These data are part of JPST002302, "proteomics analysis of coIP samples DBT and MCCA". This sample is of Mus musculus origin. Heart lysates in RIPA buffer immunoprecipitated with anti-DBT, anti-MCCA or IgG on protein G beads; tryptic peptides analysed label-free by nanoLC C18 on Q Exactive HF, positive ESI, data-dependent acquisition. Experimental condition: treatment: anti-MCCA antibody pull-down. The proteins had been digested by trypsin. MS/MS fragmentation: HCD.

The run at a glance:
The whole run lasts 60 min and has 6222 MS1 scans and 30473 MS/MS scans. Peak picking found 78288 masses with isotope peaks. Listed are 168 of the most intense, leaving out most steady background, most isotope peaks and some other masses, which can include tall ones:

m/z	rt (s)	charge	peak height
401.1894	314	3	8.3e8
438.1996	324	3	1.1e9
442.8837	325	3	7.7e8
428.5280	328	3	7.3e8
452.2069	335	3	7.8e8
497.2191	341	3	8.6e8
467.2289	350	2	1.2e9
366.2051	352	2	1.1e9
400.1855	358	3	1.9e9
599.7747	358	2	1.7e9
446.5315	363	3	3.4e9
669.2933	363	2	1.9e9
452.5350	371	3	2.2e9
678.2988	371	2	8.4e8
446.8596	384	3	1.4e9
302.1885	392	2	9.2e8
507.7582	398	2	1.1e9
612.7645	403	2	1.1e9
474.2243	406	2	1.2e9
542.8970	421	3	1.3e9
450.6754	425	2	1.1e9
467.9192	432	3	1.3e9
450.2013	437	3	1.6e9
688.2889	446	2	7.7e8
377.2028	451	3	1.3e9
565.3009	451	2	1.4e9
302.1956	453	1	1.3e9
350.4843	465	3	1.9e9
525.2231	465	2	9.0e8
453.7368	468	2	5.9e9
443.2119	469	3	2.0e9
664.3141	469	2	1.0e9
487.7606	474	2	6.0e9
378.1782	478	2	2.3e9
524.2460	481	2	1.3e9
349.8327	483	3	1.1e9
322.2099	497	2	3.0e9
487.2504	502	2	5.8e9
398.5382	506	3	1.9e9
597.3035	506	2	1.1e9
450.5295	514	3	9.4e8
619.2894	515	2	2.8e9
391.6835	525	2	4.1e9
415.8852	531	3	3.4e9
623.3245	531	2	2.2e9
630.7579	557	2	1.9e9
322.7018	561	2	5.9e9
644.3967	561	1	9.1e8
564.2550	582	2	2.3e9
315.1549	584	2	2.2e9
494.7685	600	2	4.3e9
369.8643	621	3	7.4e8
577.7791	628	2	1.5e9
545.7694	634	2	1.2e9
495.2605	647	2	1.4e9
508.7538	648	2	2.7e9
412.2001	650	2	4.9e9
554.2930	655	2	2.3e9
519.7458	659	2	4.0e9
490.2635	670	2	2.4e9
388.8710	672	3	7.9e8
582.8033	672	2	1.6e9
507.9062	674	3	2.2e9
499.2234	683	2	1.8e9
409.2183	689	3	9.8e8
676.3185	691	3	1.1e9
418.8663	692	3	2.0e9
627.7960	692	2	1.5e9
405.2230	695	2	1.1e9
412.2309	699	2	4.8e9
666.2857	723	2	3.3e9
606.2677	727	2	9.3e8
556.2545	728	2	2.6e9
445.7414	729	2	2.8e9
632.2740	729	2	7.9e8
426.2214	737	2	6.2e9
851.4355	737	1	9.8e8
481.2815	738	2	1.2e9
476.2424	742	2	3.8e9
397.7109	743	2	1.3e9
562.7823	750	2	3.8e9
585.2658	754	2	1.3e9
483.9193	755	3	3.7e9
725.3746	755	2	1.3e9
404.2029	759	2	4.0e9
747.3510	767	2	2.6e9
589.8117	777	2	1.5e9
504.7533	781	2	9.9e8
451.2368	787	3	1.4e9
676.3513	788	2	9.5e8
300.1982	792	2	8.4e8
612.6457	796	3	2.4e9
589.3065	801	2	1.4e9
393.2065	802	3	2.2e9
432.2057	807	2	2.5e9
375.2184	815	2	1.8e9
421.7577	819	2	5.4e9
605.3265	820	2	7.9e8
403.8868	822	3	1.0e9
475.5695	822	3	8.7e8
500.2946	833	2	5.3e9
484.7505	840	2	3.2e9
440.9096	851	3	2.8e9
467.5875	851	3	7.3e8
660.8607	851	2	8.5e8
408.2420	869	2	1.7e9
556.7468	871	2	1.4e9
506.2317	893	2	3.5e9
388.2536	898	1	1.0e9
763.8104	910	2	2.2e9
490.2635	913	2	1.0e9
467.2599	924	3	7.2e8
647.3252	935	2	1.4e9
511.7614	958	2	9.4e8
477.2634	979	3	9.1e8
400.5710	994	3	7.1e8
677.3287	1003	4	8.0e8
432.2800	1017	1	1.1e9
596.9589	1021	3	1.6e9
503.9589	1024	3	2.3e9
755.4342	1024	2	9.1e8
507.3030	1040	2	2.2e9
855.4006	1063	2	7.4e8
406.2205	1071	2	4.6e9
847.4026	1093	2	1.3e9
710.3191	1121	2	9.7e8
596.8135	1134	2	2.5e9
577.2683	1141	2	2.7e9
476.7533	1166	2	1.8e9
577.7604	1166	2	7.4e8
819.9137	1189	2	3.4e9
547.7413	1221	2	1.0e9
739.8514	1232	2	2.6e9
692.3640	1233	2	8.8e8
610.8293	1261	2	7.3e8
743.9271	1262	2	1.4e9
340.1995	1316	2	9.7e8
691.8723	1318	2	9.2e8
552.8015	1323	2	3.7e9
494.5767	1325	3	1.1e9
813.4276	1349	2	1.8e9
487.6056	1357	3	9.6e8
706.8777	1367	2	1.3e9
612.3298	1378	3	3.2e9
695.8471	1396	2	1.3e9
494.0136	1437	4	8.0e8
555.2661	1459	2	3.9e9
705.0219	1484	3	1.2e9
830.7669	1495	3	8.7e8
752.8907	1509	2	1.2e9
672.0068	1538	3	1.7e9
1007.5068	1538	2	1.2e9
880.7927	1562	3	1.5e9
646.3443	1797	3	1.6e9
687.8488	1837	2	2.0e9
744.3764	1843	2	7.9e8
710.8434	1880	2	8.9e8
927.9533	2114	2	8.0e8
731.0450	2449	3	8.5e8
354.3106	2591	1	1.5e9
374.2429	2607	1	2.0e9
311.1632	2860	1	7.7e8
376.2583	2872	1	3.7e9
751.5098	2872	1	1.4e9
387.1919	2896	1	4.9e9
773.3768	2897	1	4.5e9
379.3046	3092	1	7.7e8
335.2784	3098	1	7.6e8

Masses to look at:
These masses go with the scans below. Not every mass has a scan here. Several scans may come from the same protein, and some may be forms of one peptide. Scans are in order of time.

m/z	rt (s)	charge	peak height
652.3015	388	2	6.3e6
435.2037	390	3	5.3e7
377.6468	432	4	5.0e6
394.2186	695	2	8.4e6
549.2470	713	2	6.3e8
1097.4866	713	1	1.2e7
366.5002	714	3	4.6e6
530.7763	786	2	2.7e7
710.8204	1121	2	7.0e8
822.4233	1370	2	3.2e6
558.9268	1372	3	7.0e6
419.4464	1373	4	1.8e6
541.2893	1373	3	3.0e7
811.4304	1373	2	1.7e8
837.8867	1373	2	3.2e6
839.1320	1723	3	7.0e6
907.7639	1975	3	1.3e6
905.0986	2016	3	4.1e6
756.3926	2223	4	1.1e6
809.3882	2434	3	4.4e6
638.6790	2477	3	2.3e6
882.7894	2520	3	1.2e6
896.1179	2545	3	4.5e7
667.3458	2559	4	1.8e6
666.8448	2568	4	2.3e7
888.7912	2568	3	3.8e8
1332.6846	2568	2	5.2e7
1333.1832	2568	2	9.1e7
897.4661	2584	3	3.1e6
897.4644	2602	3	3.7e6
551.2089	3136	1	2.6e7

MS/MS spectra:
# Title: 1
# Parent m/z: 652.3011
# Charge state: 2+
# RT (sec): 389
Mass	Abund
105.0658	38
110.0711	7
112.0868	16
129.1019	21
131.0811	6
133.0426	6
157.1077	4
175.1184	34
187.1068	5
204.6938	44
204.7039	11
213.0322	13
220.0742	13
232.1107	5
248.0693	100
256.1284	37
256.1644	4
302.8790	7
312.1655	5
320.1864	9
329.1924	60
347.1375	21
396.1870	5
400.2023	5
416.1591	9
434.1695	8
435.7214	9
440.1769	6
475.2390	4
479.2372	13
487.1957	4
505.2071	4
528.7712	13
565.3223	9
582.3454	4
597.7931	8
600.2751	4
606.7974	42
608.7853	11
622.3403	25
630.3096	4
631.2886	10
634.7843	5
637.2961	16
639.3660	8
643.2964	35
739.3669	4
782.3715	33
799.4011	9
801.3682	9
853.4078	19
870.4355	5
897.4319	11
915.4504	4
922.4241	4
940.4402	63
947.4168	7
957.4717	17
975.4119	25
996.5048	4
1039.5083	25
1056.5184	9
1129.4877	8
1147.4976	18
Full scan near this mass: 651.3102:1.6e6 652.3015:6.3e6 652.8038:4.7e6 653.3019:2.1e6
What it could be:
  SC[Carbamidomethyl]VSAC[Carbamidomethyl]GPRPGR	secure
Fragment matches: 175.1184 is y(1); 329.1924 is y(3); 582.3454 is y(5); 639.3660 is y(6); 320.1864 is y(6)^2+; 799.4011 is y(7); 400.2023 is y(7)^2+; 870.4355 is y(8); 435.7214 is y(8)^2+; 957.4717 is y(9); 479.2372 is y(9)^2+; 528.7712 is y(10)^2+; 608.7853 is y(11)^2+; 248.0693 is b(2); 347.1375 is b(3); 434.1695 is b(4); 505.2071 is b(5); 975.4119 is b(9); 1129.4877 is b(11); 157.1077 is y(1)-18; 312.1655 is y(3)-17; 565.3223 is y(5)-17; 622.3403 is y(6)-17; 782.3715 is y(7)-17; 853.4078 is y(8)-17; 940.4402 is y(9)-17; 1039.5083 is y(10)-17; 600.2751 is y(11)-17^2+; 416.1591 is b(4)-18; 487.1957 is b(5)-18; 220.0742 is a(2); 947.4168 is a(9); 643.2964 is p-18^2+; 187.1068 is int. VS; 112.0868 is imm. R-17; 133.0426 is imm. C(cam)

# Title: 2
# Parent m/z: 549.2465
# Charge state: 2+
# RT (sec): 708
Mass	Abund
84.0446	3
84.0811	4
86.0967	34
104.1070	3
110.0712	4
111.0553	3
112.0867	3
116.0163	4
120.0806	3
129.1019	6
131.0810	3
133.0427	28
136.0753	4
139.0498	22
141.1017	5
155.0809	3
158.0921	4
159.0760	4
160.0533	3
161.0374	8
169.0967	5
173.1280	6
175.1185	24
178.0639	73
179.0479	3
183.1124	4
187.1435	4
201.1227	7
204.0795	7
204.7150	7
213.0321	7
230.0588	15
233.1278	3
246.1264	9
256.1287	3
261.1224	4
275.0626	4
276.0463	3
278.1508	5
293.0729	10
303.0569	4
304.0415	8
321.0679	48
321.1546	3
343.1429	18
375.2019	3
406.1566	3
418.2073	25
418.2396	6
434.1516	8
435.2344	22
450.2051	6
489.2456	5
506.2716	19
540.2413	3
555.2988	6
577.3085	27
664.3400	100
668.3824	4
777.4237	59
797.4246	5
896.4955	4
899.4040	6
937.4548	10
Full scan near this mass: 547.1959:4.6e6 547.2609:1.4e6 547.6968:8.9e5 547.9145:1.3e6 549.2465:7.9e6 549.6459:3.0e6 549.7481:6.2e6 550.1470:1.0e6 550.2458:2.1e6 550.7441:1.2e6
What it could be:
  C[Carbamidomethyl]C[Carbamidomethyl]ISAAPYR	secure
Fragment matches: 175.1185 is y(1); 435.2344 is y(3); 506.2716 is y(4); 577.3085 is y(5); 664.3400 is y(6); 777.4237 is y(7); 937.4548 is y(8); 321.0679 is b(2); 434.1516 is b(3); 158.0921 is y(1)-17; 321.1546 is y(2)-17; 418.2073 is y(3)-17; 489.2456 is y(4)-17; 303.0569 is b(2)-18; 133.0427 is a(1); 293.0729 is a(2); 406.1566 is a(3); 540.2413 is p-18^2+; 131.0810 is int. SA-28; 141.1017 is int. AP-28; 159.0760 is int. SA; 169.0967 is int. AP; 173.1280 is int. IS-28; 183.1124 is int. IS-18; 201.1227 is int. IS; 233.1278 is int. PY-28; 261.1224 is int. PY; 86.0967 is imm. L/I; 112.0867 is imm. R-17; 136.0753 is imm. Y

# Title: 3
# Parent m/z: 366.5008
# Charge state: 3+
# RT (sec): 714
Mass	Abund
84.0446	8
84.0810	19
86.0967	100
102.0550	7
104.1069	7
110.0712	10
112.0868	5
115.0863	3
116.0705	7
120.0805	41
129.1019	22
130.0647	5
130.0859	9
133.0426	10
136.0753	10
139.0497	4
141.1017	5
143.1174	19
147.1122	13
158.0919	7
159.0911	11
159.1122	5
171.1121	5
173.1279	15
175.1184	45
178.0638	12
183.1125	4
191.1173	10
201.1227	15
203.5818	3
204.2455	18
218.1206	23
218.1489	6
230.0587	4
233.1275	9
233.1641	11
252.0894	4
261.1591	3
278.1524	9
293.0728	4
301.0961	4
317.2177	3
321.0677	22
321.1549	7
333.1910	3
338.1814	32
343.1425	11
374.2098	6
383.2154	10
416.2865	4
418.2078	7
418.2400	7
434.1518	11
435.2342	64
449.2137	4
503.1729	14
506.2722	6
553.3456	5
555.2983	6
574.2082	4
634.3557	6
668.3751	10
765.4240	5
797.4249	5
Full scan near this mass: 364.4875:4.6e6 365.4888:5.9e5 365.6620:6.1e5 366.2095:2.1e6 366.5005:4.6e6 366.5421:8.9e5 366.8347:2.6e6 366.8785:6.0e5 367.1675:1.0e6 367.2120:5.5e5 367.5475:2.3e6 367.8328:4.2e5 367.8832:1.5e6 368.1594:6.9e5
The same neutral mass as scan 2, in a different charge state and at about the same time. Shared peaks include scan 2's b(2), b(3), y(1), y(3) and y(4).
What it could be:
  C[Carbamidomethyl]C[Carbamidomethyl]ISAAPYR	secure
Fragment matches: 175.1184 is y(1); 338.1814 is y(2); 435.2342 is y(3); 218.1206 is y(3)^2+; 506.2722 is y(4); 321.0677 is b(2); 434.1518 is b(3); 158.0919 is y(1)-17; 321.1549 is y(2)-17; 418.2078 is y(3)-17; 503.1729 is b(4)-18; 574.2082 is b(5)-18; 133.0426 is a(1); 293.0728 is a(2); 173.1279 is int. IS-28; 183.1125 is int. IS-18; 201.1227 is int. IS; 86.0967 is imm. L/I; 112.0868 is imm. R-17; 136.0753 is imm. Y

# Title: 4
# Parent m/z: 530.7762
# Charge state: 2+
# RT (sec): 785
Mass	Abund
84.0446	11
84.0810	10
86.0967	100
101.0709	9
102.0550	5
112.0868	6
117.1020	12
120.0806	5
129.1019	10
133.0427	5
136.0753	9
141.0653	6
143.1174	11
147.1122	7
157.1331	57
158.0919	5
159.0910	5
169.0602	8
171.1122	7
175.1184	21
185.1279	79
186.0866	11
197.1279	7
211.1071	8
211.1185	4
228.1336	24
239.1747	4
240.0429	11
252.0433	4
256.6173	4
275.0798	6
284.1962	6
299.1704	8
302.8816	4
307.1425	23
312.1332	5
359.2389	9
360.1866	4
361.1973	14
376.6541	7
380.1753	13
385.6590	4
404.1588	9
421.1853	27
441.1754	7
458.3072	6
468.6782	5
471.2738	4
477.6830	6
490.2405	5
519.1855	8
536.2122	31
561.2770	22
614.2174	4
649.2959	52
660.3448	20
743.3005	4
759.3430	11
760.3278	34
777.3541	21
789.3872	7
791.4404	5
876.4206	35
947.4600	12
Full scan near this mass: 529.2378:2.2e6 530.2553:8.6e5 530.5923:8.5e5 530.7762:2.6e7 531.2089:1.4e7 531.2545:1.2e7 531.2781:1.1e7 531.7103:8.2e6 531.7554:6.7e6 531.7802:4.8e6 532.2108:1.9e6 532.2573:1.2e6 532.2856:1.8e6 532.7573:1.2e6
What it could be:
  LAVQLDNC[Carbamidomethyl]K	secure
Fragment matches: 147.1122 is y(1); 307.1425 is y(2); 421.1853 is y(3); 536.2122 is y(4); 649.2959 is y(5); 777.3541 is y(6); 876.4206 is y(7); 947.4600 is y(8); 185.1279 is b(2); 284.1962 is b(3); 129.1019 is y(1)-18; 404.1588 is y(3)-17; 519.1855 is y(4)-17; 759.3430 is y(6)-18; 760.3278 is y(6)-17; 380.1753 is y(6)-18^2+; 157.1331 is a(2); 143.1174 is int. AV-28; 171.1122 is int. AV; 228.1336 is int. VQ; 275.0798 is int. NC[Carbamidomethyl]; 299.1704 is int. AVQ; 84.0446 is imm. Q-17; 84.0810 is imm. K-17; 86.0967 is imm. L/I; 101.0709 is imm. Q; 133.0427 is imm. C(cam)

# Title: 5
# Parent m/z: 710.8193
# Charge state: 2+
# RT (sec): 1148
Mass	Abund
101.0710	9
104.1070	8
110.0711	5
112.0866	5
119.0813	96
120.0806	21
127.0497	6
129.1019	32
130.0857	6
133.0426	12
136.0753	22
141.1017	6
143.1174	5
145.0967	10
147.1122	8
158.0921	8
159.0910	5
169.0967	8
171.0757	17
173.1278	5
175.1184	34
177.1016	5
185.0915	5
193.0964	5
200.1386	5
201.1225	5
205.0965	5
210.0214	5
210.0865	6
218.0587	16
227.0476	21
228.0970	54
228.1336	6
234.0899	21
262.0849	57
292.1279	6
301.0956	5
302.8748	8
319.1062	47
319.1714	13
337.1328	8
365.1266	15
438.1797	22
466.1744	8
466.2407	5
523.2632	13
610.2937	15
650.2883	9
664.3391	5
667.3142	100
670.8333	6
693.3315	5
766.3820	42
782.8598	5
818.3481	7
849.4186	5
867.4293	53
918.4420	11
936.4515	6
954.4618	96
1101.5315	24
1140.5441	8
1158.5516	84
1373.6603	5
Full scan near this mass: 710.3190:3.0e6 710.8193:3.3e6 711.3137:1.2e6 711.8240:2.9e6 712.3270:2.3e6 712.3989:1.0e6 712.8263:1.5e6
What it could be:
  GGM[Oxidation]GLGGPEWAESR with an M+1 precursor	uncertain
Source protein: Immunoglobulin-like and fibronectin type III domain-containing protein 1 (Igfn1, Q3KNY0), if the peptide is right
Fragment matches: 175.1184 is y(1); 1101.5315 is y(10); 1158.5516 is y(11); 262.0849 is b(3); 319.1062 is b(4); 158.0921 is y(1)-17; 1140.5441 is y(11)-18; 301.0956 is b(4)-18; 234.0899 is a(3); 228.1336 is int. GLG; 112.0866 is imm. R-17; 159.0910 is imm. W

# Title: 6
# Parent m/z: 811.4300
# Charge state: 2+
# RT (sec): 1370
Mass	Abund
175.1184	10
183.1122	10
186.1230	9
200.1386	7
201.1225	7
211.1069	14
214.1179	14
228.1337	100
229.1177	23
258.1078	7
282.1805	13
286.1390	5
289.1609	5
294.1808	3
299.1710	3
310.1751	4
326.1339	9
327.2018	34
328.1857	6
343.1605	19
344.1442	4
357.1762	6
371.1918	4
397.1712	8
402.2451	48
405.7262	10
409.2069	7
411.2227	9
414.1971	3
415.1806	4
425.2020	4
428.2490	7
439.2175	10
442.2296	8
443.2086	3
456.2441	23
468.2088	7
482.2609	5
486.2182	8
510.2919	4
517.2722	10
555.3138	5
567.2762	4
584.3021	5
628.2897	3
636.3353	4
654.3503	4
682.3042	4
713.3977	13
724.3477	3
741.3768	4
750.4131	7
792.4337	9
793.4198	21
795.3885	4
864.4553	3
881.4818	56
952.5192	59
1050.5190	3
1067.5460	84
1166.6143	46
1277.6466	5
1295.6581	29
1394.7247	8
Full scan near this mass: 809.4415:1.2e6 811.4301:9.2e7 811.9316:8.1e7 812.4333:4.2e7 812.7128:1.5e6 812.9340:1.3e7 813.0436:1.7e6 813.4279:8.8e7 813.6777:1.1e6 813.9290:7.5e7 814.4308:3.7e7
What it could be:
  LNVEVDAAPPVDLNR	secure
Fragment matches: 175.1184 is y(1); 289.1609 is y(2); 402.2451 is y(3); 517.2722 is y(4); 713.3977 is y(6); 405.7262 is y(7)^2+; 881.4818 is y(8); 952.5192 is y(9); 1067.5460 is y(10); 1166.6143 is y(11); 1295.6581 is y(12); 1394.7247 is y(13); 228.1337 is b(2); 327.2018 is b(3); 456.2441 is b(4); 555.3138 is b(5); 741.3768 is b(7); 792.4337 is y(7)-18; 793.4198 is y(7)-17; 864.4553 is y(8)-17; 1050.5190 is y(10)-17; 1277.6466 is y(12)-18; 211.1069 is b(2)-17; 310.1751 is b(3)-17; 439.2175 is b(4)-17; 724.3477 is b(7)-17; 795.3885 is b(8)-17; 200.1386 is a(2); 428.2490 is a(4); 186.1230 is int. NV-28; 201.1225 is int. VE-28; 214.1179 is int. NV; 229.1177 is int. VE; 258.1078 is int. DAA; 286.1390 is int. VDA; 294.1808 is int. PPV; 326.1339 is int. EVD-18; 328.1857 is int. VEV; 343.1605 is int. NVE; 344.1442 is int. EVD; 357.1762 is int. VDAA; 409.2069 is int. PPVD; 415.1806 is int. EVDA; 442.2296 is int. NVEV; 636.3353 is int. PPVDLN

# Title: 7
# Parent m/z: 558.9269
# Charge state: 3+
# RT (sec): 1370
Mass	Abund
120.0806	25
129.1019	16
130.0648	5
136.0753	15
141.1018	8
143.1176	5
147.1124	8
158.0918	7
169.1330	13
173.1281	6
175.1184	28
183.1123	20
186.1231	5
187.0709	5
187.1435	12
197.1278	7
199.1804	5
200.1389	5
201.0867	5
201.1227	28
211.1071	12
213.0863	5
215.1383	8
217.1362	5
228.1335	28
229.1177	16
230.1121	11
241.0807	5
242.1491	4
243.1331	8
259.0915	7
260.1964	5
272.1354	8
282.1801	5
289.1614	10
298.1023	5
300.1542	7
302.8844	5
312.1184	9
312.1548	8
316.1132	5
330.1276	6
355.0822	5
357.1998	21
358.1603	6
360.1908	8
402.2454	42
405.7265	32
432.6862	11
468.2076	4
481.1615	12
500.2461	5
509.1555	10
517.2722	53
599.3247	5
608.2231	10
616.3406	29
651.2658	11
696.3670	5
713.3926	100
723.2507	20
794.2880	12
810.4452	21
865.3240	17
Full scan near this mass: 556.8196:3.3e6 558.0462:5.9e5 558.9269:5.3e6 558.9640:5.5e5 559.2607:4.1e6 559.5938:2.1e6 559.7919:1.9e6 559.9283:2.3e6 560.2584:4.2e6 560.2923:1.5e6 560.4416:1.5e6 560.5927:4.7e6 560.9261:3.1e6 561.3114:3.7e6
Relative to scan 6, this peptide measures about 52.91 Da heavier. Recurring here: scan 6's b(2), y(1), y(2), y(3), y(4), y(6) and y(7)^2+. Shifted by that mass: that scan's b(4) to 509.1555, b(5) to 608.2231, b(7) to 794.2880.
What it could be:
  LNVEVDAAPPVDLNR + an iron(III) ion in place of three protons (+52.911 Da) (site open)	probable
Fragment matches: 175.1184 is y(1); 289.1614 is y(2); 402.2454 is y(3); 517.2722 is y(4); 616.3406 is y(5); 713.3926 is y(6); 357.1998 is y(6)^2+; 810.4452 is y(7); 405.7265 is y(7)^2+; 228.1335 is b(2); 509.1555 is b(4); 608.2231 is b(5); 723.2507 is b(6); 794.2880 is b(7); 865.3240 is b(8); 158.0918 is y(1)-17; 272.1354 is y(2)-17; 500.2461 is y(4)-17; 696.3670 is y(6)-17; 211.1071 is b(2)-17; 200.1389 is a(2); 481.1615 is a(4); 169.1330 is int. PV-28; 187.0709 is int. DA; 197.1278 is int. PV; 201.1227 is int. DL-28; 229.1177 is int. DL; 312.1548 is int. PVD

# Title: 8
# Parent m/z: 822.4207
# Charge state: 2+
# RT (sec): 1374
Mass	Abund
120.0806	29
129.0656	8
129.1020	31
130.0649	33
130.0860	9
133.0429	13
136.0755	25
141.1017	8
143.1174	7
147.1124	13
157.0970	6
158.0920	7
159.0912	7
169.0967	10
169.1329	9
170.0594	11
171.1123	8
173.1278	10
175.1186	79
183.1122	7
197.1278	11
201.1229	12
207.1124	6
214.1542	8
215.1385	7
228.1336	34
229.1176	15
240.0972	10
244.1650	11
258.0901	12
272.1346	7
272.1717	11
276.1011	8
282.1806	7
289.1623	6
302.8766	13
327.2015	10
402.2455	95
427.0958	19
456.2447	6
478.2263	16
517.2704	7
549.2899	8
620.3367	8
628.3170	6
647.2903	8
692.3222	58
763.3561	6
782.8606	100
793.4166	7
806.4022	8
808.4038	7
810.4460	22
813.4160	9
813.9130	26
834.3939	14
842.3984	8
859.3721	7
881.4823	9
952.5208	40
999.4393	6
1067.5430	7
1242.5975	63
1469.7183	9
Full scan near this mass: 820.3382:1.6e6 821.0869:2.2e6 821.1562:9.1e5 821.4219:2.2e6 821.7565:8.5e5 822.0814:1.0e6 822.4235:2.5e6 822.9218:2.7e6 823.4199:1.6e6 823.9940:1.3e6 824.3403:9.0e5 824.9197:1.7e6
Against scan 6, the neutral mass is about 21.98 Da heavier. Shared peaks include that scan's b(3), y(1), y(2), y(3), y(4), y(8), y(9) and y(10). Shifted by that mass: scan 6's b(4) to 478.2263, b(7) to 763.3561.
What it could be:
  LNVEVDAAPPVDLNR + a sodium ion in place of a proton (+21.982 Da) (site open)	probable
Fragment matches: 175.1186 is y(1); 289.1623 is y(2); 402.2455 is y(3); 517.2704 is y(4); 810.4460 is y(7); 881.4823 is y(8); 952.5208 is y(9); 1067.5430 is y(10); 228.1336 is b(2); 327.2015 is b(3); 478.2263 is b(4); 692.3222 is b(6); 763.3561 is b(7); 834.3939 is b(8); 1242.5975 is b(12); 1469.7183 is b(14); 158.0920 is y(1)-17; 272.1346 is y(2)-17; 793.4166 is y(7)-17; 806.4022 is a(8); 813.4160 is p-18^2+; 813.9130 is p-17^2+; 141.1017 is int. AP-28; 169.0967 is int. AP; 169.1329 is int. PV-28; 197.1278 is int. PV; 201.1229 is int. DL-28; 229.1176 is int. DL

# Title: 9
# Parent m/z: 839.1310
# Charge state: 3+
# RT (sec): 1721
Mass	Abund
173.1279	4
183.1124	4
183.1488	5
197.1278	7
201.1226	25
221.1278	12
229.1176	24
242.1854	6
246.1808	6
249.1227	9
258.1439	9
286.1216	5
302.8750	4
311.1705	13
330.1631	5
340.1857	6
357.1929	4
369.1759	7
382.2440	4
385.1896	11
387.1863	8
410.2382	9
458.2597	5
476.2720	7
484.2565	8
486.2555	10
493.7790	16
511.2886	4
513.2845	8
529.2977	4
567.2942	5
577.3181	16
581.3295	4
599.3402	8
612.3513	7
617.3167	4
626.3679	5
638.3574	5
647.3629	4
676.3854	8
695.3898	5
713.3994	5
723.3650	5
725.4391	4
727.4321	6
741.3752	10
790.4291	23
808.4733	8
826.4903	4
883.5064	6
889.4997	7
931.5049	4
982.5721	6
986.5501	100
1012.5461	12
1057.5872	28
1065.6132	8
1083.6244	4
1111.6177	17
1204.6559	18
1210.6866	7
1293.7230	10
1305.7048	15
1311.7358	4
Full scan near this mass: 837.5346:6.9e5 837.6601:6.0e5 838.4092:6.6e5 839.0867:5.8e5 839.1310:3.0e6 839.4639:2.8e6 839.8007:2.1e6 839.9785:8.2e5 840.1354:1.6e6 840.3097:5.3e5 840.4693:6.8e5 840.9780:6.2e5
What it could be:
  VETGVLKPGMVVTFAPVNVTTEVK	secure
Source protein: Elongation factor 1-alpha 1 (Eef1a1, P10126)
Fragment matches: 246.1808 is y(2); 476.2720 is y(4); 577.3181 is y(5); 676.3854 is y(6); 790.4291 is y(7); 889.4997 is y(8); 986.5501 is y(9); 493.7790 is y(9)^2+; 1057.5872 is y(10); 529.2977 is y(10)^2+; 1204.6559 is y(11); 1305.7048 is y(12); 229.1176 is b(2); 330.1631 is b(3); 387.1863 is b(4); 486.2555 is b(5); 599.3402 is b(6); 727.4321 is b(7); 1012.5461 is b(10); 1111.6177 is b(11); 1210.6866 is b(12); 1311.7358 is b(13); 458.2597 is y(4)-18; 369.1759 is b(4)-18; 581.3295 is b(6)-18; 1293.7230 is b(13)-18; 647.3629 is b(13)-18^2+; 201.1226 is a(2); 1083.6244 is a(11); 197.1278 is int. PV; 221.1278 is int. TF-28; 242.1854 is int. LK; 249.1227 is int. TF; 258.1439 is int. TGV; 286.1216 is int. PGM; 311.1705 is int. PVN; 385.1896 is int. PGMV; 410.2382 is int. PVNV; 484.2565 is int. PGMVV; 511.2886 is int. PVNVT

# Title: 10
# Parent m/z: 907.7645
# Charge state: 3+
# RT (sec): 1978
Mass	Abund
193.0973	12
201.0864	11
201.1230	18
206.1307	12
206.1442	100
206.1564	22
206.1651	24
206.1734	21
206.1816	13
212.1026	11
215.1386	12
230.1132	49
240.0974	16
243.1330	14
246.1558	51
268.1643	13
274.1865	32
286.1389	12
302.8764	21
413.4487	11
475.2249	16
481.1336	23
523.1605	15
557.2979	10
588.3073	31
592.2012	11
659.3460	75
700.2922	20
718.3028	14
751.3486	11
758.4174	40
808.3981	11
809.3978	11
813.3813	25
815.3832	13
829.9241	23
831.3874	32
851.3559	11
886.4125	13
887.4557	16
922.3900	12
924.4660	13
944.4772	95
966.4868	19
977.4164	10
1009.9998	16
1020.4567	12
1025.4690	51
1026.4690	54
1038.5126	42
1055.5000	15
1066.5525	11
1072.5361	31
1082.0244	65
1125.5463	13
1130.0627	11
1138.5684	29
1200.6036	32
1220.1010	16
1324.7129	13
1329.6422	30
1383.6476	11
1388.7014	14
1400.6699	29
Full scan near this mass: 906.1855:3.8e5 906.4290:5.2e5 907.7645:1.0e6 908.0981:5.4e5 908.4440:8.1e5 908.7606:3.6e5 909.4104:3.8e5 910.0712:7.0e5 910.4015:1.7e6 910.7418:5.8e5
What it could be:
  C[Trioxidation]QNSKLEAAVTQAEQQGEVALNDAR	favoured
Fragment matches: 246.1558 is y(2); 475.2249 is y(4); 588.3073 is y(5); 659.3460 is y(6); 758.4174 is y(7); 887.4557 is y(8); 944.4772 is y(9); 1072.5361 is y(10); 1200.6036 is y(11); 1329.6422 is y(12); 1400.6699 is y(13); 481.1336 is b(4); 851.3559 is b(7); 922.3900 is b(8); 1055.5000 is y(10)-17; 1383.6476 is y(13)-17; 592.2012 is b(5)-17; 286.1389 is int. GEV

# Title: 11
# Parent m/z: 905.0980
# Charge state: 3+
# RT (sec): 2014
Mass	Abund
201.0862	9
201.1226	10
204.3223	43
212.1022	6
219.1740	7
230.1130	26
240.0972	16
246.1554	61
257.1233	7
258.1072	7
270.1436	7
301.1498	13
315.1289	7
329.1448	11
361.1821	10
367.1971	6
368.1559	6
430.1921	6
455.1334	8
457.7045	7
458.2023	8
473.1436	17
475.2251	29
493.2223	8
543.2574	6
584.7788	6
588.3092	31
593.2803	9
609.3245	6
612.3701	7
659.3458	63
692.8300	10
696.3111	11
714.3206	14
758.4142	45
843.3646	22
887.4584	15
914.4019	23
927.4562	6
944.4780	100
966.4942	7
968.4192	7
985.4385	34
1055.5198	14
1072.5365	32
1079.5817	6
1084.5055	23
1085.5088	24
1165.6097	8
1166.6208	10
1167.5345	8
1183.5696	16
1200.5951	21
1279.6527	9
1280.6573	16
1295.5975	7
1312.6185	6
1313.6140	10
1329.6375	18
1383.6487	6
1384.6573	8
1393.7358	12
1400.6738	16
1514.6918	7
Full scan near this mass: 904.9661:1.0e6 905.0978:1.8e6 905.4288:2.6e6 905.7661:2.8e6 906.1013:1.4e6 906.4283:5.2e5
What it could be:
  C[Carbamidomethyl]QN[Ammonia-loss]SKLEAAVTQAEQQGEVALNDAR	uncertain
  C[Carbamidomethyl]Q[Ammonia-loss]NSKLEAAVTQAEQQGEVALNDAR	outside chance
Positional isomers that this scan does not fully resolve.
Fragment matches (first sequence): 246.1554 is y(2); 361.1821 is y(3); 475.2251 is y(4); 588.3092 is y(5); 659.3458 is y(6); 758.4142 is y(7); 887.4584 is y(8); 944.4780 is y(9); 1072.5365 is y(10); 1200.5951 is y(11); 1329.6375 is y(12); 1400.6738 is y(13); 473.1436 is b(4); 714.3206 is b(6); 843.3646 is b(7); 914.4019 is b(8); 457.7045 is b(8)^2+; 985.4385 is b(9); 493.2223 is b(9)^2+; 1084.5055 is b(10); 593.2803 is b(11)^2+; 1313.6140 is b(12); 1384.6573 is b(13); 692.8300 is b(13)^2+; 458.2023 is y(4)-17; 927.4562 is y(9)-17; 1183.5696 is y(11)-17; 1312.6185 is y(12)-17; 1383.6487 is y(13)-17; 455.1334 is b(4)-18; 696.3111 is b(6)-18; 968.4192 is b(9)-17; 1167.5345 is b(11)-18; 1295.5975 is b(12)-18; 201.0862 is int. EA; 201.1226 is int. VT; 212.1022 is int. TQ-18; 230.1130 is int. TQ; 240.0972 is int. EQ-18; 257.1233 is int. QQ; 258.1072 is int. EQ; 301.1498 is int. TQA; 315.1289 is int. QGE; 329.1448 is int. QAE; 430.1921 is int. TQAE; 1085.5088 is b(10) iso1

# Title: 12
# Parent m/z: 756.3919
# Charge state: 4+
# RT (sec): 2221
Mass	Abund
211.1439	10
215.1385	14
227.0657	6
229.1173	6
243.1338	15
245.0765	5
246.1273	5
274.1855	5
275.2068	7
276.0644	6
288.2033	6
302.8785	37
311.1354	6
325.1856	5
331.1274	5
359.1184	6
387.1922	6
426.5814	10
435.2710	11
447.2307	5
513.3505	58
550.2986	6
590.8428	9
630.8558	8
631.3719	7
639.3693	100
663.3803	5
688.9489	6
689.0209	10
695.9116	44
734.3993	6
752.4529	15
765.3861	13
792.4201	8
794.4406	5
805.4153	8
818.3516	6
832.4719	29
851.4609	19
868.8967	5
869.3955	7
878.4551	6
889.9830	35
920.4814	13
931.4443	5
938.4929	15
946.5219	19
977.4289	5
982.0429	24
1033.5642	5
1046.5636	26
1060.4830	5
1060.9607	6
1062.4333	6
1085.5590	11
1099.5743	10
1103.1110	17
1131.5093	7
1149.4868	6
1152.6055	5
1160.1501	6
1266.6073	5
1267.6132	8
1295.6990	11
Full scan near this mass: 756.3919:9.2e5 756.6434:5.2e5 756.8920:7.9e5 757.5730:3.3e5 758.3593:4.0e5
What it could be:
  DGS[Formyl]ASGTTLLEALDC[Carbamidomethyl]ILPPTRPTDKPLR	outside chance
  DGSAS[Formyl]GTTLLEALDC[Carbamidomethyl]ILPPTRPTDKPLR	outside chance
  [Formyl]-DGSASGTTLLEALDC[Carbamidomethyl]ILPPTRPTDKPLR	outside chance
Positional isomers that this scan does not fully resolve.
Source protein: Elongation factor 1-alpha 1 (Eef1a1, P10126), if the peptide is right
Fragment matches (first sequence): 288.2033 is y(2); 513.3505 is y(4); 590.8428 is y(10)^2+; 639.3693 is y(11)^2+; 426.5814 is y(11)^3+; 695.9116 is y(12)^2+; 752.4529 is y(13)^2+; 832.4719 is y(14)^2+; 889.9830 is y(15)^2+; 946.5219 is y(16)^2+; 982.0429 is y(17)^2+; 1046.5636 is y(18)^2+; 1103.1110 is y(19)^2+; 359.1184 is b(4); 818.3516 is b(9); 931.4443 is b(10); 1060.4830 is b(11); 1131.5093 is b(12); 630.8558 is y(11)-17^2+; 331.1274 is a(4); 211.1439 is int. LP; 215.1385 is int. TL; 229.1173 is int. LD; 243.1338 is int. LE; 276.0644 is int. DC[Carbamidomethyl]

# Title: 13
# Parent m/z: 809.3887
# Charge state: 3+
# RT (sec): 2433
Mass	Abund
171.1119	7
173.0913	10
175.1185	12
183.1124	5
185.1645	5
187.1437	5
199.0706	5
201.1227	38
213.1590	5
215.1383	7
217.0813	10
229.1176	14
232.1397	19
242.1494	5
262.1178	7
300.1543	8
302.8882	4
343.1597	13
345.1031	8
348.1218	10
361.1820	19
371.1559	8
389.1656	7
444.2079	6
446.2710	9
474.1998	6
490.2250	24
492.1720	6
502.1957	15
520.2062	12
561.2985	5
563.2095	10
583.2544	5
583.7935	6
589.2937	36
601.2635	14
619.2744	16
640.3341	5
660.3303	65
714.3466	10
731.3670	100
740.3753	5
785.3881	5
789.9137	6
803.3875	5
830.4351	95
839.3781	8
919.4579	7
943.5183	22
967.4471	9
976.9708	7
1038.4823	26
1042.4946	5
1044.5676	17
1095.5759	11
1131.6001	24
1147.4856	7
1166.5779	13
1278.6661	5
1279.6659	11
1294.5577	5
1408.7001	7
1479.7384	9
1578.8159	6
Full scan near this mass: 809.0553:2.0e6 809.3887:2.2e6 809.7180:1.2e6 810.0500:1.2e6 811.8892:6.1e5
What it could be:
  DLNMDC[Carbamidomethyl]VVAEIKAQYDDIASR	probable
Fragment matches: 175.1185 is y(1); 446.2710 is y(4); 561.2985 is y(5); 967.4471 is y(8); 1038.4823 is y(9); 1166.5779 is y(10); 583.7935 is y(10)^2+; 1279.6659 is y(11); 640.3341 is y(11)^2+; 1408.7001 is y(12); 1479.7384 is y(13); 740.3753 is y(13)^2+; 1578.8159 is y(14); 789.9137 is y(14)^2+; 919.4579 is y(16)^2+; 976.9708 is y(17)^2+; 1042.4946 is y(18)^2+; 229.1176 is b(2); 343.1597 is b(3); 474.1998 is b(4); 1147.4856 is b(10); 731.3670 is y(13)-18^2+; 830.4351 is y(15)-18^2+; 201.1227 is a(2); 171.1119 is int. VA; 300.1543 is int. VAE
Probably mixed in: TASEMVLADDNFSTIVAAVEEGR, charge 3, m/z 809.06; its peaks: 173.0913 is b(2); 232.1397 is y(2); 361.1820 is y(3); 389.1656 is b(4); 490.2250 is y(4); 520.2062 is b(5); 589.2937 is y(5); 619.2744 is b(6); 660.3303 is y(6); 943.5183 is y(9); 1044.5676 is y(10); 1131.6001 is y(11); 1278.6661 is y(12); 1294.5577 is b(12)

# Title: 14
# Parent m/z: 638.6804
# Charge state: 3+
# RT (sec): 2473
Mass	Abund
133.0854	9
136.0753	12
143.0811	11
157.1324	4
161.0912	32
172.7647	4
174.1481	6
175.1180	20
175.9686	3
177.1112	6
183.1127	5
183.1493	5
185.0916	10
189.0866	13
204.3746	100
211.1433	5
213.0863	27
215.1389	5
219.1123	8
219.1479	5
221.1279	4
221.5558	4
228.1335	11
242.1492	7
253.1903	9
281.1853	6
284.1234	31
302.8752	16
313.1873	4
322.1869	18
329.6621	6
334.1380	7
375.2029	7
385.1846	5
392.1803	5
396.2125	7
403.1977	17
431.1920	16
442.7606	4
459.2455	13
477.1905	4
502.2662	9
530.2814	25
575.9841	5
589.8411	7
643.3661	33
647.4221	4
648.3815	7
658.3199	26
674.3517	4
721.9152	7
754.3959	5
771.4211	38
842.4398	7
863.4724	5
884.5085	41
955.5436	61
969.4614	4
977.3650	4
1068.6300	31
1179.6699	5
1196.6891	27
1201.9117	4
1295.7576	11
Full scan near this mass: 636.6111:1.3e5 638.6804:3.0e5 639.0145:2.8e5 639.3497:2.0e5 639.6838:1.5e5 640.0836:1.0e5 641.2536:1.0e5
What it could be:
  TSPDAFVQIALQLAHFR	secure
Source protein: Carnitine O-palmitoyltransferase 1, muscle isoform (Cpt1b, Q924X2)
Fragment matches: 175.1180 is y(1); 322.1869 is y(2); 459.2455 is y(3); 530.2814 is y(4); 643.3661 is y(5); 771.4211 is y(6); 884.5085 is y(7); 442.7606 is y(7)^2+; 955.5436 is y(8); 1068.6300 is y(9); 1196.6891 is y(10); 1295.7576 is y(11); 648.3815 is y(11)^2+; 721.9152 is y(12)^2+; 863.4724 is y(15)^2+; 575.9841 is y(15)^3+; 189.0866 is b(2); 754.3959 is y(6)-17; 1179.6699 is y(10)-17; 161.0912 is a(2); 185.0916 is int. SP; 213.0863 is int. PD; 219.1123 is int. AF; 228.1335 is int. VQ; 242.1492 is int. QI; 284.1234 is int. PDA; 313.1873 is int. QIA; 334.1380 is int. DAF; 375.2029 is int. FVQ; 431.1920 is int. PDAF; 658.3199 is int. PDAFVQ

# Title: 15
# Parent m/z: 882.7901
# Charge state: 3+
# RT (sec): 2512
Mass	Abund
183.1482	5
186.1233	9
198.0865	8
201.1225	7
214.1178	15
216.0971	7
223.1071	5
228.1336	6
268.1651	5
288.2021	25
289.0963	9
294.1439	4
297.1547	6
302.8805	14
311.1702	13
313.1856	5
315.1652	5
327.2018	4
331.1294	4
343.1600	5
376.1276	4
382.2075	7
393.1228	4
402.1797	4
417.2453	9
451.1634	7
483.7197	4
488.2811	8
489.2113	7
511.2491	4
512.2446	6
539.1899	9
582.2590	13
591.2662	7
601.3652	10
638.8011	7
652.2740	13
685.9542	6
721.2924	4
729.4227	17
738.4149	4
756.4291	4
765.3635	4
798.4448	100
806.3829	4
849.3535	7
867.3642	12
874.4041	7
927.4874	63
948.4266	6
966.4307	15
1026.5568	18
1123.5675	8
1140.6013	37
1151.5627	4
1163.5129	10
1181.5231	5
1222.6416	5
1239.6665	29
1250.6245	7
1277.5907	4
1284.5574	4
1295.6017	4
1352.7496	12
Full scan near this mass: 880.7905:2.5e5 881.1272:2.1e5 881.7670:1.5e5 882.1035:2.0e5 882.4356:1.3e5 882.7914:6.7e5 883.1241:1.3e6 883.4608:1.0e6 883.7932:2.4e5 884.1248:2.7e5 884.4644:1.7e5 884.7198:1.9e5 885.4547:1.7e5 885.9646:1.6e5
What it could be:
  YSC[Carbamidomethyl]QLNQVQSLIVSVES[Dehydrated]QLAEIR	uncertain
Fragment matches: 288.2021 is y(2); 417.2453 is y(3); 488.2811 is y(4); 601.3652 is y(5); 729.4227 is y(6); 798.4448 is y(7); 927.4874 is y(8); 1026.5568 is y(9); 539.1899 is b(4); 652.2740 is b(5); 393.1228 is b(3)-18; 223.1071 is a(2); 198.0865 is int. S[Dehydrated]Q; 201.1225 is int. SL; 216.0971 is int. QS; 228.1336 is int. LN; 289.0963 is int. C[Carbamidomethyl]Q; 297.1547 is int. VQS-18; 311.1702 is int. S[Dehydrated]QL; 313.1856 is int. QLA; 315.1652 is int. VQS; 376.1276 is int. SC[Carbamidomethyl]Q; 382.2075 is int. S[Dehydrated]QLA; 402.1797 is int. C[Carbamidomethyl]QL; 489.2113 is int. SC[Carbamidomethyl]QL

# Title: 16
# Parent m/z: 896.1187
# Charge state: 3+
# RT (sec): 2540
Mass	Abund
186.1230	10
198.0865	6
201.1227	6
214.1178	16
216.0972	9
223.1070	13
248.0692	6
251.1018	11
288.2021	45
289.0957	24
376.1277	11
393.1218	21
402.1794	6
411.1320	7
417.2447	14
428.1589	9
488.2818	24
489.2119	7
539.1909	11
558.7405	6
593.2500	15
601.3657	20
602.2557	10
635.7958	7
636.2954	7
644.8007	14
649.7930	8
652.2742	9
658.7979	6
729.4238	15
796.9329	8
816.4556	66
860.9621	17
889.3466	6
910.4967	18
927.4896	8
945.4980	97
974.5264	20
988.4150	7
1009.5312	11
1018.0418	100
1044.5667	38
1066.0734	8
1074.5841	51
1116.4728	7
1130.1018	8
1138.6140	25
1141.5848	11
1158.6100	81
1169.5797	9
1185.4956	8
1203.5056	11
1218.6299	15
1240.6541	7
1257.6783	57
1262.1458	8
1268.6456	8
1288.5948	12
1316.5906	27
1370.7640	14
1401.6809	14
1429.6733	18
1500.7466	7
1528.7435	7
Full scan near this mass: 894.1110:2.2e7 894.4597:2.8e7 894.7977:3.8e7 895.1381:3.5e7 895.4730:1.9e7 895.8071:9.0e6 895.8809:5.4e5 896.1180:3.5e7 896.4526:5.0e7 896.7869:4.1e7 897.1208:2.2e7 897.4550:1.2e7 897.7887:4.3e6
What it could be: unassigned

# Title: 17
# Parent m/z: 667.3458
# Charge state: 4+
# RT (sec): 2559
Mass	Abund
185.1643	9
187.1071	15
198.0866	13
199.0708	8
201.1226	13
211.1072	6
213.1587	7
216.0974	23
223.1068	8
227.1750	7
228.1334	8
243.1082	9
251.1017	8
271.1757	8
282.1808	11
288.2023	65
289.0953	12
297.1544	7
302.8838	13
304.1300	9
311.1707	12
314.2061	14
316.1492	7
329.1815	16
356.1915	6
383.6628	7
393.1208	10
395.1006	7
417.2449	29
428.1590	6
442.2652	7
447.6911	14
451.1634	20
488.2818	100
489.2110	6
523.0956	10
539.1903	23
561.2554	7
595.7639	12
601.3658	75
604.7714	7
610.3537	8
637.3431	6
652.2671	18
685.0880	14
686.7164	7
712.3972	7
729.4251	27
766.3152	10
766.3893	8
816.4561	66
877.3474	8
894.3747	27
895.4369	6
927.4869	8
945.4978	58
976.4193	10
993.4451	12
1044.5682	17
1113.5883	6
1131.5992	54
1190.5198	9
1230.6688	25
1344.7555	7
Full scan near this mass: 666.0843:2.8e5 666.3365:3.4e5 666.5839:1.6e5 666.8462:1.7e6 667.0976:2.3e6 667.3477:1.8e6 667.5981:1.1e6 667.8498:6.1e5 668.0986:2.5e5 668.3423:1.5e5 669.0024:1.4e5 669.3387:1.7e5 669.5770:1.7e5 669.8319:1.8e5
What it could be:
  YSC[Carbamidomethyl]QLNQVQSLIVSVESQLAEIR with an M+2 precursor	secure
Fragment matches: 288.2023 is y(2); 417.2449 is y(3); 488.2818 is y(4); 601.3658 is y(5); 729.4251 is y(6); 816.4561 is y(7); 945.4978 is y(8); 1044.5682 is y(9); 1131.5992 is y(10); 1230.6688 is y(11); 251.1017 is b(2); 539.1903 is b(4); 766.3152 is b(6); 894.3747 is b(7); 993.4451 is b(8); 271.1757 is y(2)-17; 712.3972 is y(6)-17; 927.4869 is y(8)-18; 1113.5883 is y(10)-18; 393.1208 is b(3)-18; 877.3474 is b(7)-17; 976.4193 is b(8)-17; 1190.5198 is b(10)-18; 223.1068 is a(2); 185.1643 is int. IV-28; 187.1071 is int. VS; 198.0866 is int. QS-18; 201.1226 is int. SL; 213.1587 is int. IV; 216.0974 is int. QS; 227.1750 is int. LI; 228.1334 is int. LN; 243.1082 is int. NQ; 289.0953 is int. C[Carbamidomethyl]Q; 311.1707 is int. QSL-18; 314.2061 is int. SLI; 316.1492 is int. SVE; 329.1815 is int. QSL; 356.1915 is int. QLN; 442.2652 is int. QSLI; 489.2110 is int. SC[Carbamidomethyl]QL

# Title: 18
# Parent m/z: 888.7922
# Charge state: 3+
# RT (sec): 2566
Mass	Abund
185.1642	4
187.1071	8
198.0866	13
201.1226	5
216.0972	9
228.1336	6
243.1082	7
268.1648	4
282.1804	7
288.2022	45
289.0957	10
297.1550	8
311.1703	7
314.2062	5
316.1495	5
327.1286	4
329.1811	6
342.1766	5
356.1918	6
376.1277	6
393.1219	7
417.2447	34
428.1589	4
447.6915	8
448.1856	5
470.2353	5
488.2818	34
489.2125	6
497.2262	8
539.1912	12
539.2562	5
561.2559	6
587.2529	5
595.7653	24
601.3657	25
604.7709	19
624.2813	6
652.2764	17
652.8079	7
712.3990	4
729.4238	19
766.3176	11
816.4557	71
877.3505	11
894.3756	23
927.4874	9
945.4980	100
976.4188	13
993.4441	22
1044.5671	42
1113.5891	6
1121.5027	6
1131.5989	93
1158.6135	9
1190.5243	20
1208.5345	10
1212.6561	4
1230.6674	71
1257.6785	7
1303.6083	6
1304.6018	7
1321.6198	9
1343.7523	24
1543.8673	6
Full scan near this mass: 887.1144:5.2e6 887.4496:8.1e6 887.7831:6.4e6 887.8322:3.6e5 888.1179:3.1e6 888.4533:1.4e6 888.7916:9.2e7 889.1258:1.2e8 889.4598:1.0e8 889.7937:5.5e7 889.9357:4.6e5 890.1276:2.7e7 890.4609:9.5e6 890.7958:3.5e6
What it could be:
  YSC[Carbamidomethyl]QLNQVQSLIVSVESQLAEIR	secure
Fragment matches: 288.2022 is y(2); 417.2447 is y(3); 488.2818 is y(4); 601.3657 is y(5); 729.4238 is y(6); 816.4557 is y(7); 945.4980 is y(8); 1044.5671 is y(9); 1131.5989 is y(10); 1230.6674 is y(11); 1343.7523 is y(12); 1543.8673 is y(14); 539.1912 is b(4); 652.2764 is b(5); 766.3176 is b(6); 894.3756 is b(7); 993.4441 is b(8); 1121.5027 is b(9); 1208.5345 is b(10); 1321.6198 is b(11); 712.3990 is y(6)-17; 927.4874 is y(8)-18; 1113.5891 is y(10)-18; 1212.6561 is y(11)-18; 393.1219 is b(3)-18; 877.3505 is b(7)-17; 976.4188 is b(8)-17; 1190.5243 is b(10)-18; 1303.6083 is b(11)-18; 1304.6018 is b(11)-17; 624.2813 is a(5); 187.1071 is int. VS; 198.0866 is int. QS-18; 201.1226 is int. SL; 216.0972 is int. QS; 228.1336 is int. LN; 243.1082 is int. NQ; 289.0957 is int. C[Carbamidomethyl]Q; 311.1703 is int. QSL-18; 314.2062 is int. SLI; 316.1495 is int. SVE; 329.1811 is int. QSL; 342.1766 is int. NQV; 356.1918 is int. QLN; 376.1277 is int. SC[Carbamidomethyl]Q; 470.2353 is int. NQVQ; 489.2125 is int. SC[Carbamidomethyl]QL

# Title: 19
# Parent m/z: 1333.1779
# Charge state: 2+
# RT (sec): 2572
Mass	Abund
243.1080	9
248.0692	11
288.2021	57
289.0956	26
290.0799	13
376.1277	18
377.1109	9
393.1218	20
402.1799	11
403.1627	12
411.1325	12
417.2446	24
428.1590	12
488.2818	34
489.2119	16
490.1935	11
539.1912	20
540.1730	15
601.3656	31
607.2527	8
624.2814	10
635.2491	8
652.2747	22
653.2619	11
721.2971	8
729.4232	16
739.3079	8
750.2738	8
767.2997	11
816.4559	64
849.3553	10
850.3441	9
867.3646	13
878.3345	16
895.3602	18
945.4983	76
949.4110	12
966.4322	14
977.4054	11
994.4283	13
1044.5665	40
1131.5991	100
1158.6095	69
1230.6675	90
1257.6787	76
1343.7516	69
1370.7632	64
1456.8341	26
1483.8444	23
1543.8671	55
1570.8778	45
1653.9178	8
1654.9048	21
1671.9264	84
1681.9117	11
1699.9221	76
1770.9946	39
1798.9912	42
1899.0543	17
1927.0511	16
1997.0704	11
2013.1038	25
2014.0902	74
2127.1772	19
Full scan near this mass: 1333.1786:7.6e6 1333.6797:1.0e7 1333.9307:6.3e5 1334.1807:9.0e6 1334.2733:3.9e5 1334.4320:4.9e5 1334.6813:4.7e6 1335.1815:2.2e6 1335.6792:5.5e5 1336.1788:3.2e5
Relative to scan 18, this peptide measures about 0.99 Da heavier. Recurring here: scan 18's y(6), y(7), y(8), y(9), y(10), y(11), y(12) and y(14). Moved by the same mass: that scan's b(6) to 767.2997, b(7) to 895.3602, b(8) to 994.4283.
What it could be:
  YSC[Carbamidomethyl]QLN[Deamidated]QVQSLIVSVESQLAEIR	probable
Fragment matches: 288.2021 is y(2); 417.2446 is y(3); 488.2818 is y(4); 601.3656 is y(5); 729.4232 is y(6); 816.4559 is y(7); 945.4983 is y(8); 1044.5665 is y(9); 1131.5991 is y(10); 1230.6675 is y(11); 1343.7516 is y(12); 1456.8341 is y(13); 1543.8671 is y(14); 1671.9264 is y(15); 1770.9946 is y(16); 1899.0543 is y(17); 2014.0902 is y(18); 2127.1772 is y(19); 411.1325 is b(3); 539.1912 is b(4); 652.2747 is b(5); 767.2997 is b(6); 895.3602 is b(7); 994.4283 is b(8); 1653.9178 is y(15)-18; 1654.9048 is y(15)-17; 393.1218 is b(3)-18; 635.2491 is b(5)-17; 750.2738 is b(6)-17; 878.3345 is b(7)-17; 977.4054 is b(8)-17; 624.2814 is a(5); 739.3079 is a(6); 867.3646 is a(7); 966.4322 is a(8); 248.0692 is int. SC[Carbamidomethyl]; 289.0956 is int. C[Carbamidomethyl]Q; 376.1277 is int. SC[Carbamidomethyl]Q; 402.1799 is int. C[Carbamidomethyl]QL; 489.2119 is int. SC[Carbamidomethyl]QL

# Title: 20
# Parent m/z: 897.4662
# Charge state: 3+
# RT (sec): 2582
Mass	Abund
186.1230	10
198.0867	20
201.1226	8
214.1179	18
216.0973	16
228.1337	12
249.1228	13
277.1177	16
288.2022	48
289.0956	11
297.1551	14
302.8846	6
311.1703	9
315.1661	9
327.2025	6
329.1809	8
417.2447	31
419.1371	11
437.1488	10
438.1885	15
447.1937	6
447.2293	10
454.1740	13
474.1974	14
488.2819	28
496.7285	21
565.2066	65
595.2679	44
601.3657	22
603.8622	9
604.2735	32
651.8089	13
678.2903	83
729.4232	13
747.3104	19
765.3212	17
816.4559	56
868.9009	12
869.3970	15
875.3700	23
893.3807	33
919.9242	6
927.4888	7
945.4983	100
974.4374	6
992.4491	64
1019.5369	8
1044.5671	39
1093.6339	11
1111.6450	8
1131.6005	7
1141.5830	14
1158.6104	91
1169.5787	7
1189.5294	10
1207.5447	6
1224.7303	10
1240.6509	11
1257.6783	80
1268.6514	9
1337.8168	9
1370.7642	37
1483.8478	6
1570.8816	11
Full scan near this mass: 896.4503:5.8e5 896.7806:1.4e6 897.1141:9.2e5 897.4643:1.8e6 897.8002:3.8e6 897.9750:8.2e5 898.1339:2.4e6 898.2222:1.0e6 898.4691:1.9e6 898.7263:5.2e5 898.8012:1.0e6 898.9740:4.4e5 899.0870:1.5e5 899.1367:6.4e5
Relative to scan 18, this peptide measures about 26.02 Da heavier. Recurring here: scan 18's y(3), y(4), y(5), y(6), y(7), y(8), y(9) and y(10). Moved by the same mass: scan 18's b(4) to 565.2066, b(5) to 678.2903.
What it could be:
  [Delta:H(2)C(2)]-YSC[Carbamidomethyl]QLNQVQSLIVSVESQLAEIR	probable
Fragment matches: 288.2022 is y(2); 417.2447 is y(3); 488.2819 is y(4); 601.3657 is y(5); 729.4232 is y(6); 816.4559 is y(7); 945.4983 is y(8); 1044.5671 is y(9); 1131.6005 is y(10); 277.1177 is b(2); 437.1488 is b(3); 565.2066 is b(4); 678.2903 is b(5); 927.4888 is y(8)-18; 419.1371 is b(3)-18; 249.1228 is a(2); 297.1551 is int. VQS-18; 311.1703 is int. QSL-18; 315.1661 is int. VQS; 329.1809 is int. QSL

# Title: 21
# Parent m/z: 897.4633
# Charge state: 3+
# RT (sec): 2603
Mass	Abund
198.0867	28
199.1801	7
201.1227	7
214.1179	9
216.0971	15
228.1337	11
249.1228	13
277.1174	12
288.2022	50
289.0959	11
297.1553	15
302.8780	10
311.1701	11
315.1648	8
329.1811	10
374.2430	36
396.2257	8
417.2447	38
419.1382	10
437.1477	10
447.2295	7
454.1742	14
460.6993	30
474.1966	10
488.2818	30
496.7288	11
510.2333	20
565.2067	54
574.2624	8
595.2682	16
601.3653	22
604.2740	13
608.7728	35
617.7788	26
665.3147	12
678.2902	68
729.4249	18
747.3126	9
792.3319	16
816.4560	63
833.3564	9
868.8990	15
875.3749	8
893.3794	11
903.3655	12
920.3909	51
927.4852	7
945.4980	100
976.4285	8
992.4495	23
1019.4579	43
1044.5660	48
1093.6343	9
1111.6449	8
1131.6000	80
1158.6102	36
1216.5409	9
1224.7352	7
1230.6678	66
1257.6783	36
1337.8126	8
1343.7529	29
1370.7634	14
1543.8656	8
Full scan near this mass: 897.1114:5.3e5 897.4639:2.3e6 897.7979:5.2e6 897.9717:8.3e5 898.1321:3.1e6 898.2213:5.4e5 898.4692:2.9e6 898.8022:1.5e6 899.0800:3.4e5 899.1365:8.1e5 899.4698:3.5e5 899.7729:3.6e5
The same precursor as scan 20 and at about the same time. The peaks in common include scan 20's y(3), y(4), y(5), y(6), y(7), y(8), y(9) and y(10).
What it could be:
  [Delta:H(2)C(2)]-YSC[Carbamidomethyl]QLNQVQSLIVSVESQLAEIR	favoured
Fragment matches: 288.2022 is y(2); 417.2447 is y(3); 488.2818 is y(4); 601.3653 is y(5); 729.4249 is y(6); 816.4560 is y(7); 945.4980 is y(8); 1044.5660 is y(9); 1131.6000 is y(10); 1230.6678 is y(11); 1343.7529 is y(12); 1543.8656 is y(14); 277.1174 is b(2); 437.1477 is b(3); 565.2067 is b(4); 678.2902 is b(5); 792.3319 is b(6); 920.3909 is b(7); 1019.4579 is b(8); 927.4852 is y(8)-18; 419.1382 is b(3)-18; 903.3655 is b(7)-17; 1216.5409 is b(10)-18; 249.1228 is a(2); 198.0867 is int. QS-18; 201.1227 is int. SL; 216.0971 is int. QS; 228.1337 is int. LN; 289.0959 is int. C[Carbamidomethyl]Q; 297.1553 is int. VQS-18; 311.1701 is int. QSL-18; 315.1648 is int. VQS; 329.1811 is int. QSL

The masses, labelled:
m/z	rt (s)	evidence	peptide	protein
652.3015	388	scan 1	SC[Carbamidomethyl]VSAC[Carbamidomethyl]GPRPGR	-
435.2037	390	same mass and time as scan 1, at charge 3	SC[Carbamidomethyl]VSAC[Carbamidomethyl]GPRPGR	-
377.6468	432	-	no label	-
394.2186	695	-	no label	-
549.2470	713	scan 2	C[Carbamidomethyl]C[Carbamidomethyl]ISAAPYR	-
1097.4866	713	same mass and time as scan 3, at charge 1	C[Carbamidomethyl]C[Carbamidomethyl]ISAAPYR	-
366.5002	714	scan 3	C[Carbamidomethyl]C[Carbamidomethyl]ISAAPYR	-
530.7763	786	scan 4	LAVQLDNC[Carbamidomethyl]K	-
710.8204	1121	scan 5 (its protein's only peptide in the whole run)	GGM[Oxidation]GLGGPEWAESR with an M+1 precursor (only a guess)	Igfn1, if the peptide is right (rests on one peptide)
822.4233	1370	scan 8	LNVEVDAAPPVDLNR with a sodium ion in place of a proton (+21.982 Da); the site is not settled	-
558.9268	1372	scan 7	LNVEVDAAPPVDLNR with an iron(III) ion in place of three protons (+52.911 Da); the site is not settled	-
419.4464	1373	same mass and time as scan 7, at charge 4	LNVEVDAAPPVDLNR plus an iron(III) ion in place of three protons (+52.911 Da), site not determined	-
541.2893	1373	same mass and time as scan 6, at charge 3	LNVEVDAAPPVDLNR	-
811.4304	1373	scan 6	LNVEVDAAPPVDLNR	-
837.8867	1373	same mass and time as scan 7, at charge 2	LNVEVDAAPPVDLNR plus an iron(III) ion in place of three protons (+52.911 Da), site not determined	-
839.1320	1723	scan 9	VETGVLKPGMVVTFAPVNVTTEVK	Eef1a1
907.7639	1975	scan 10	C[Trioxidation]QNSKLEAAVTQAEQQGEVALNDAR (uncertain)	-
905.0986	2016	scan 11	C[Carbamidomethyl]QN[Ammonia-loss]SKLEAAVTQAEQQGEVALNDAR (only a guess)	-
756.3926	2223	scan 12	DGS[Formyl]ASGTTLLEALDC[Carbamidomethyl]ILPPTRPTDKPLR (only a guess)	Eef1a1, if the peptide is right
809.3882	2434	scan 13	DLNMDC[Carbamidomethyl]VVAEIKAQYDDIASR	-
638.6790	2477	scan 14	TSPDAFVQIALQLAHFR	Cpt1b
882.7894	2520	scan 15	YSC[Carbamidomethyl]QLNQVQSLIVSVES[Dehydrated]QLAEIR (only a guess)	-
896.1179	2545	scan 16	no label	-
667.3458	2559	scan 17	YSC[Carbamidomethyl]QLNQVQSLIVSVESQLAEIR with an M+2 precursor	-
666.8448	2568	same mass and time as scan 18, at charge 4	YSC[Carbamidomethyl]QLNQVQSLIVSVESQLAEIR	-
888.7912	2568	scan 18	YSC[Carbamidomethyl]QLNQVQSLIVSVESQLAEIR	-
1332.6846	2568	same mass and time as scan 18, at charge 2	YSC[Carbamidomethyl]QLNQVQSLIVSVESQLAEIR	-
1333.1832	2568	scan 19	YSC[Carbamidomethyl]QLN[Deamidated]QVQSLIVSVESQLAEIR	-
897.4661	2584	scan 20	[Delta:H(2)C(2)]-YSC[Carbamidomethyl]QLNQVQSLIVSVESQLAEIR	-
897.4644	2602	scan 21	[Delta:H(2)C(2)]-YSC[Carbamidomethyl]QLNQVQSLIVSVESQLAEIR (uncertain)	-
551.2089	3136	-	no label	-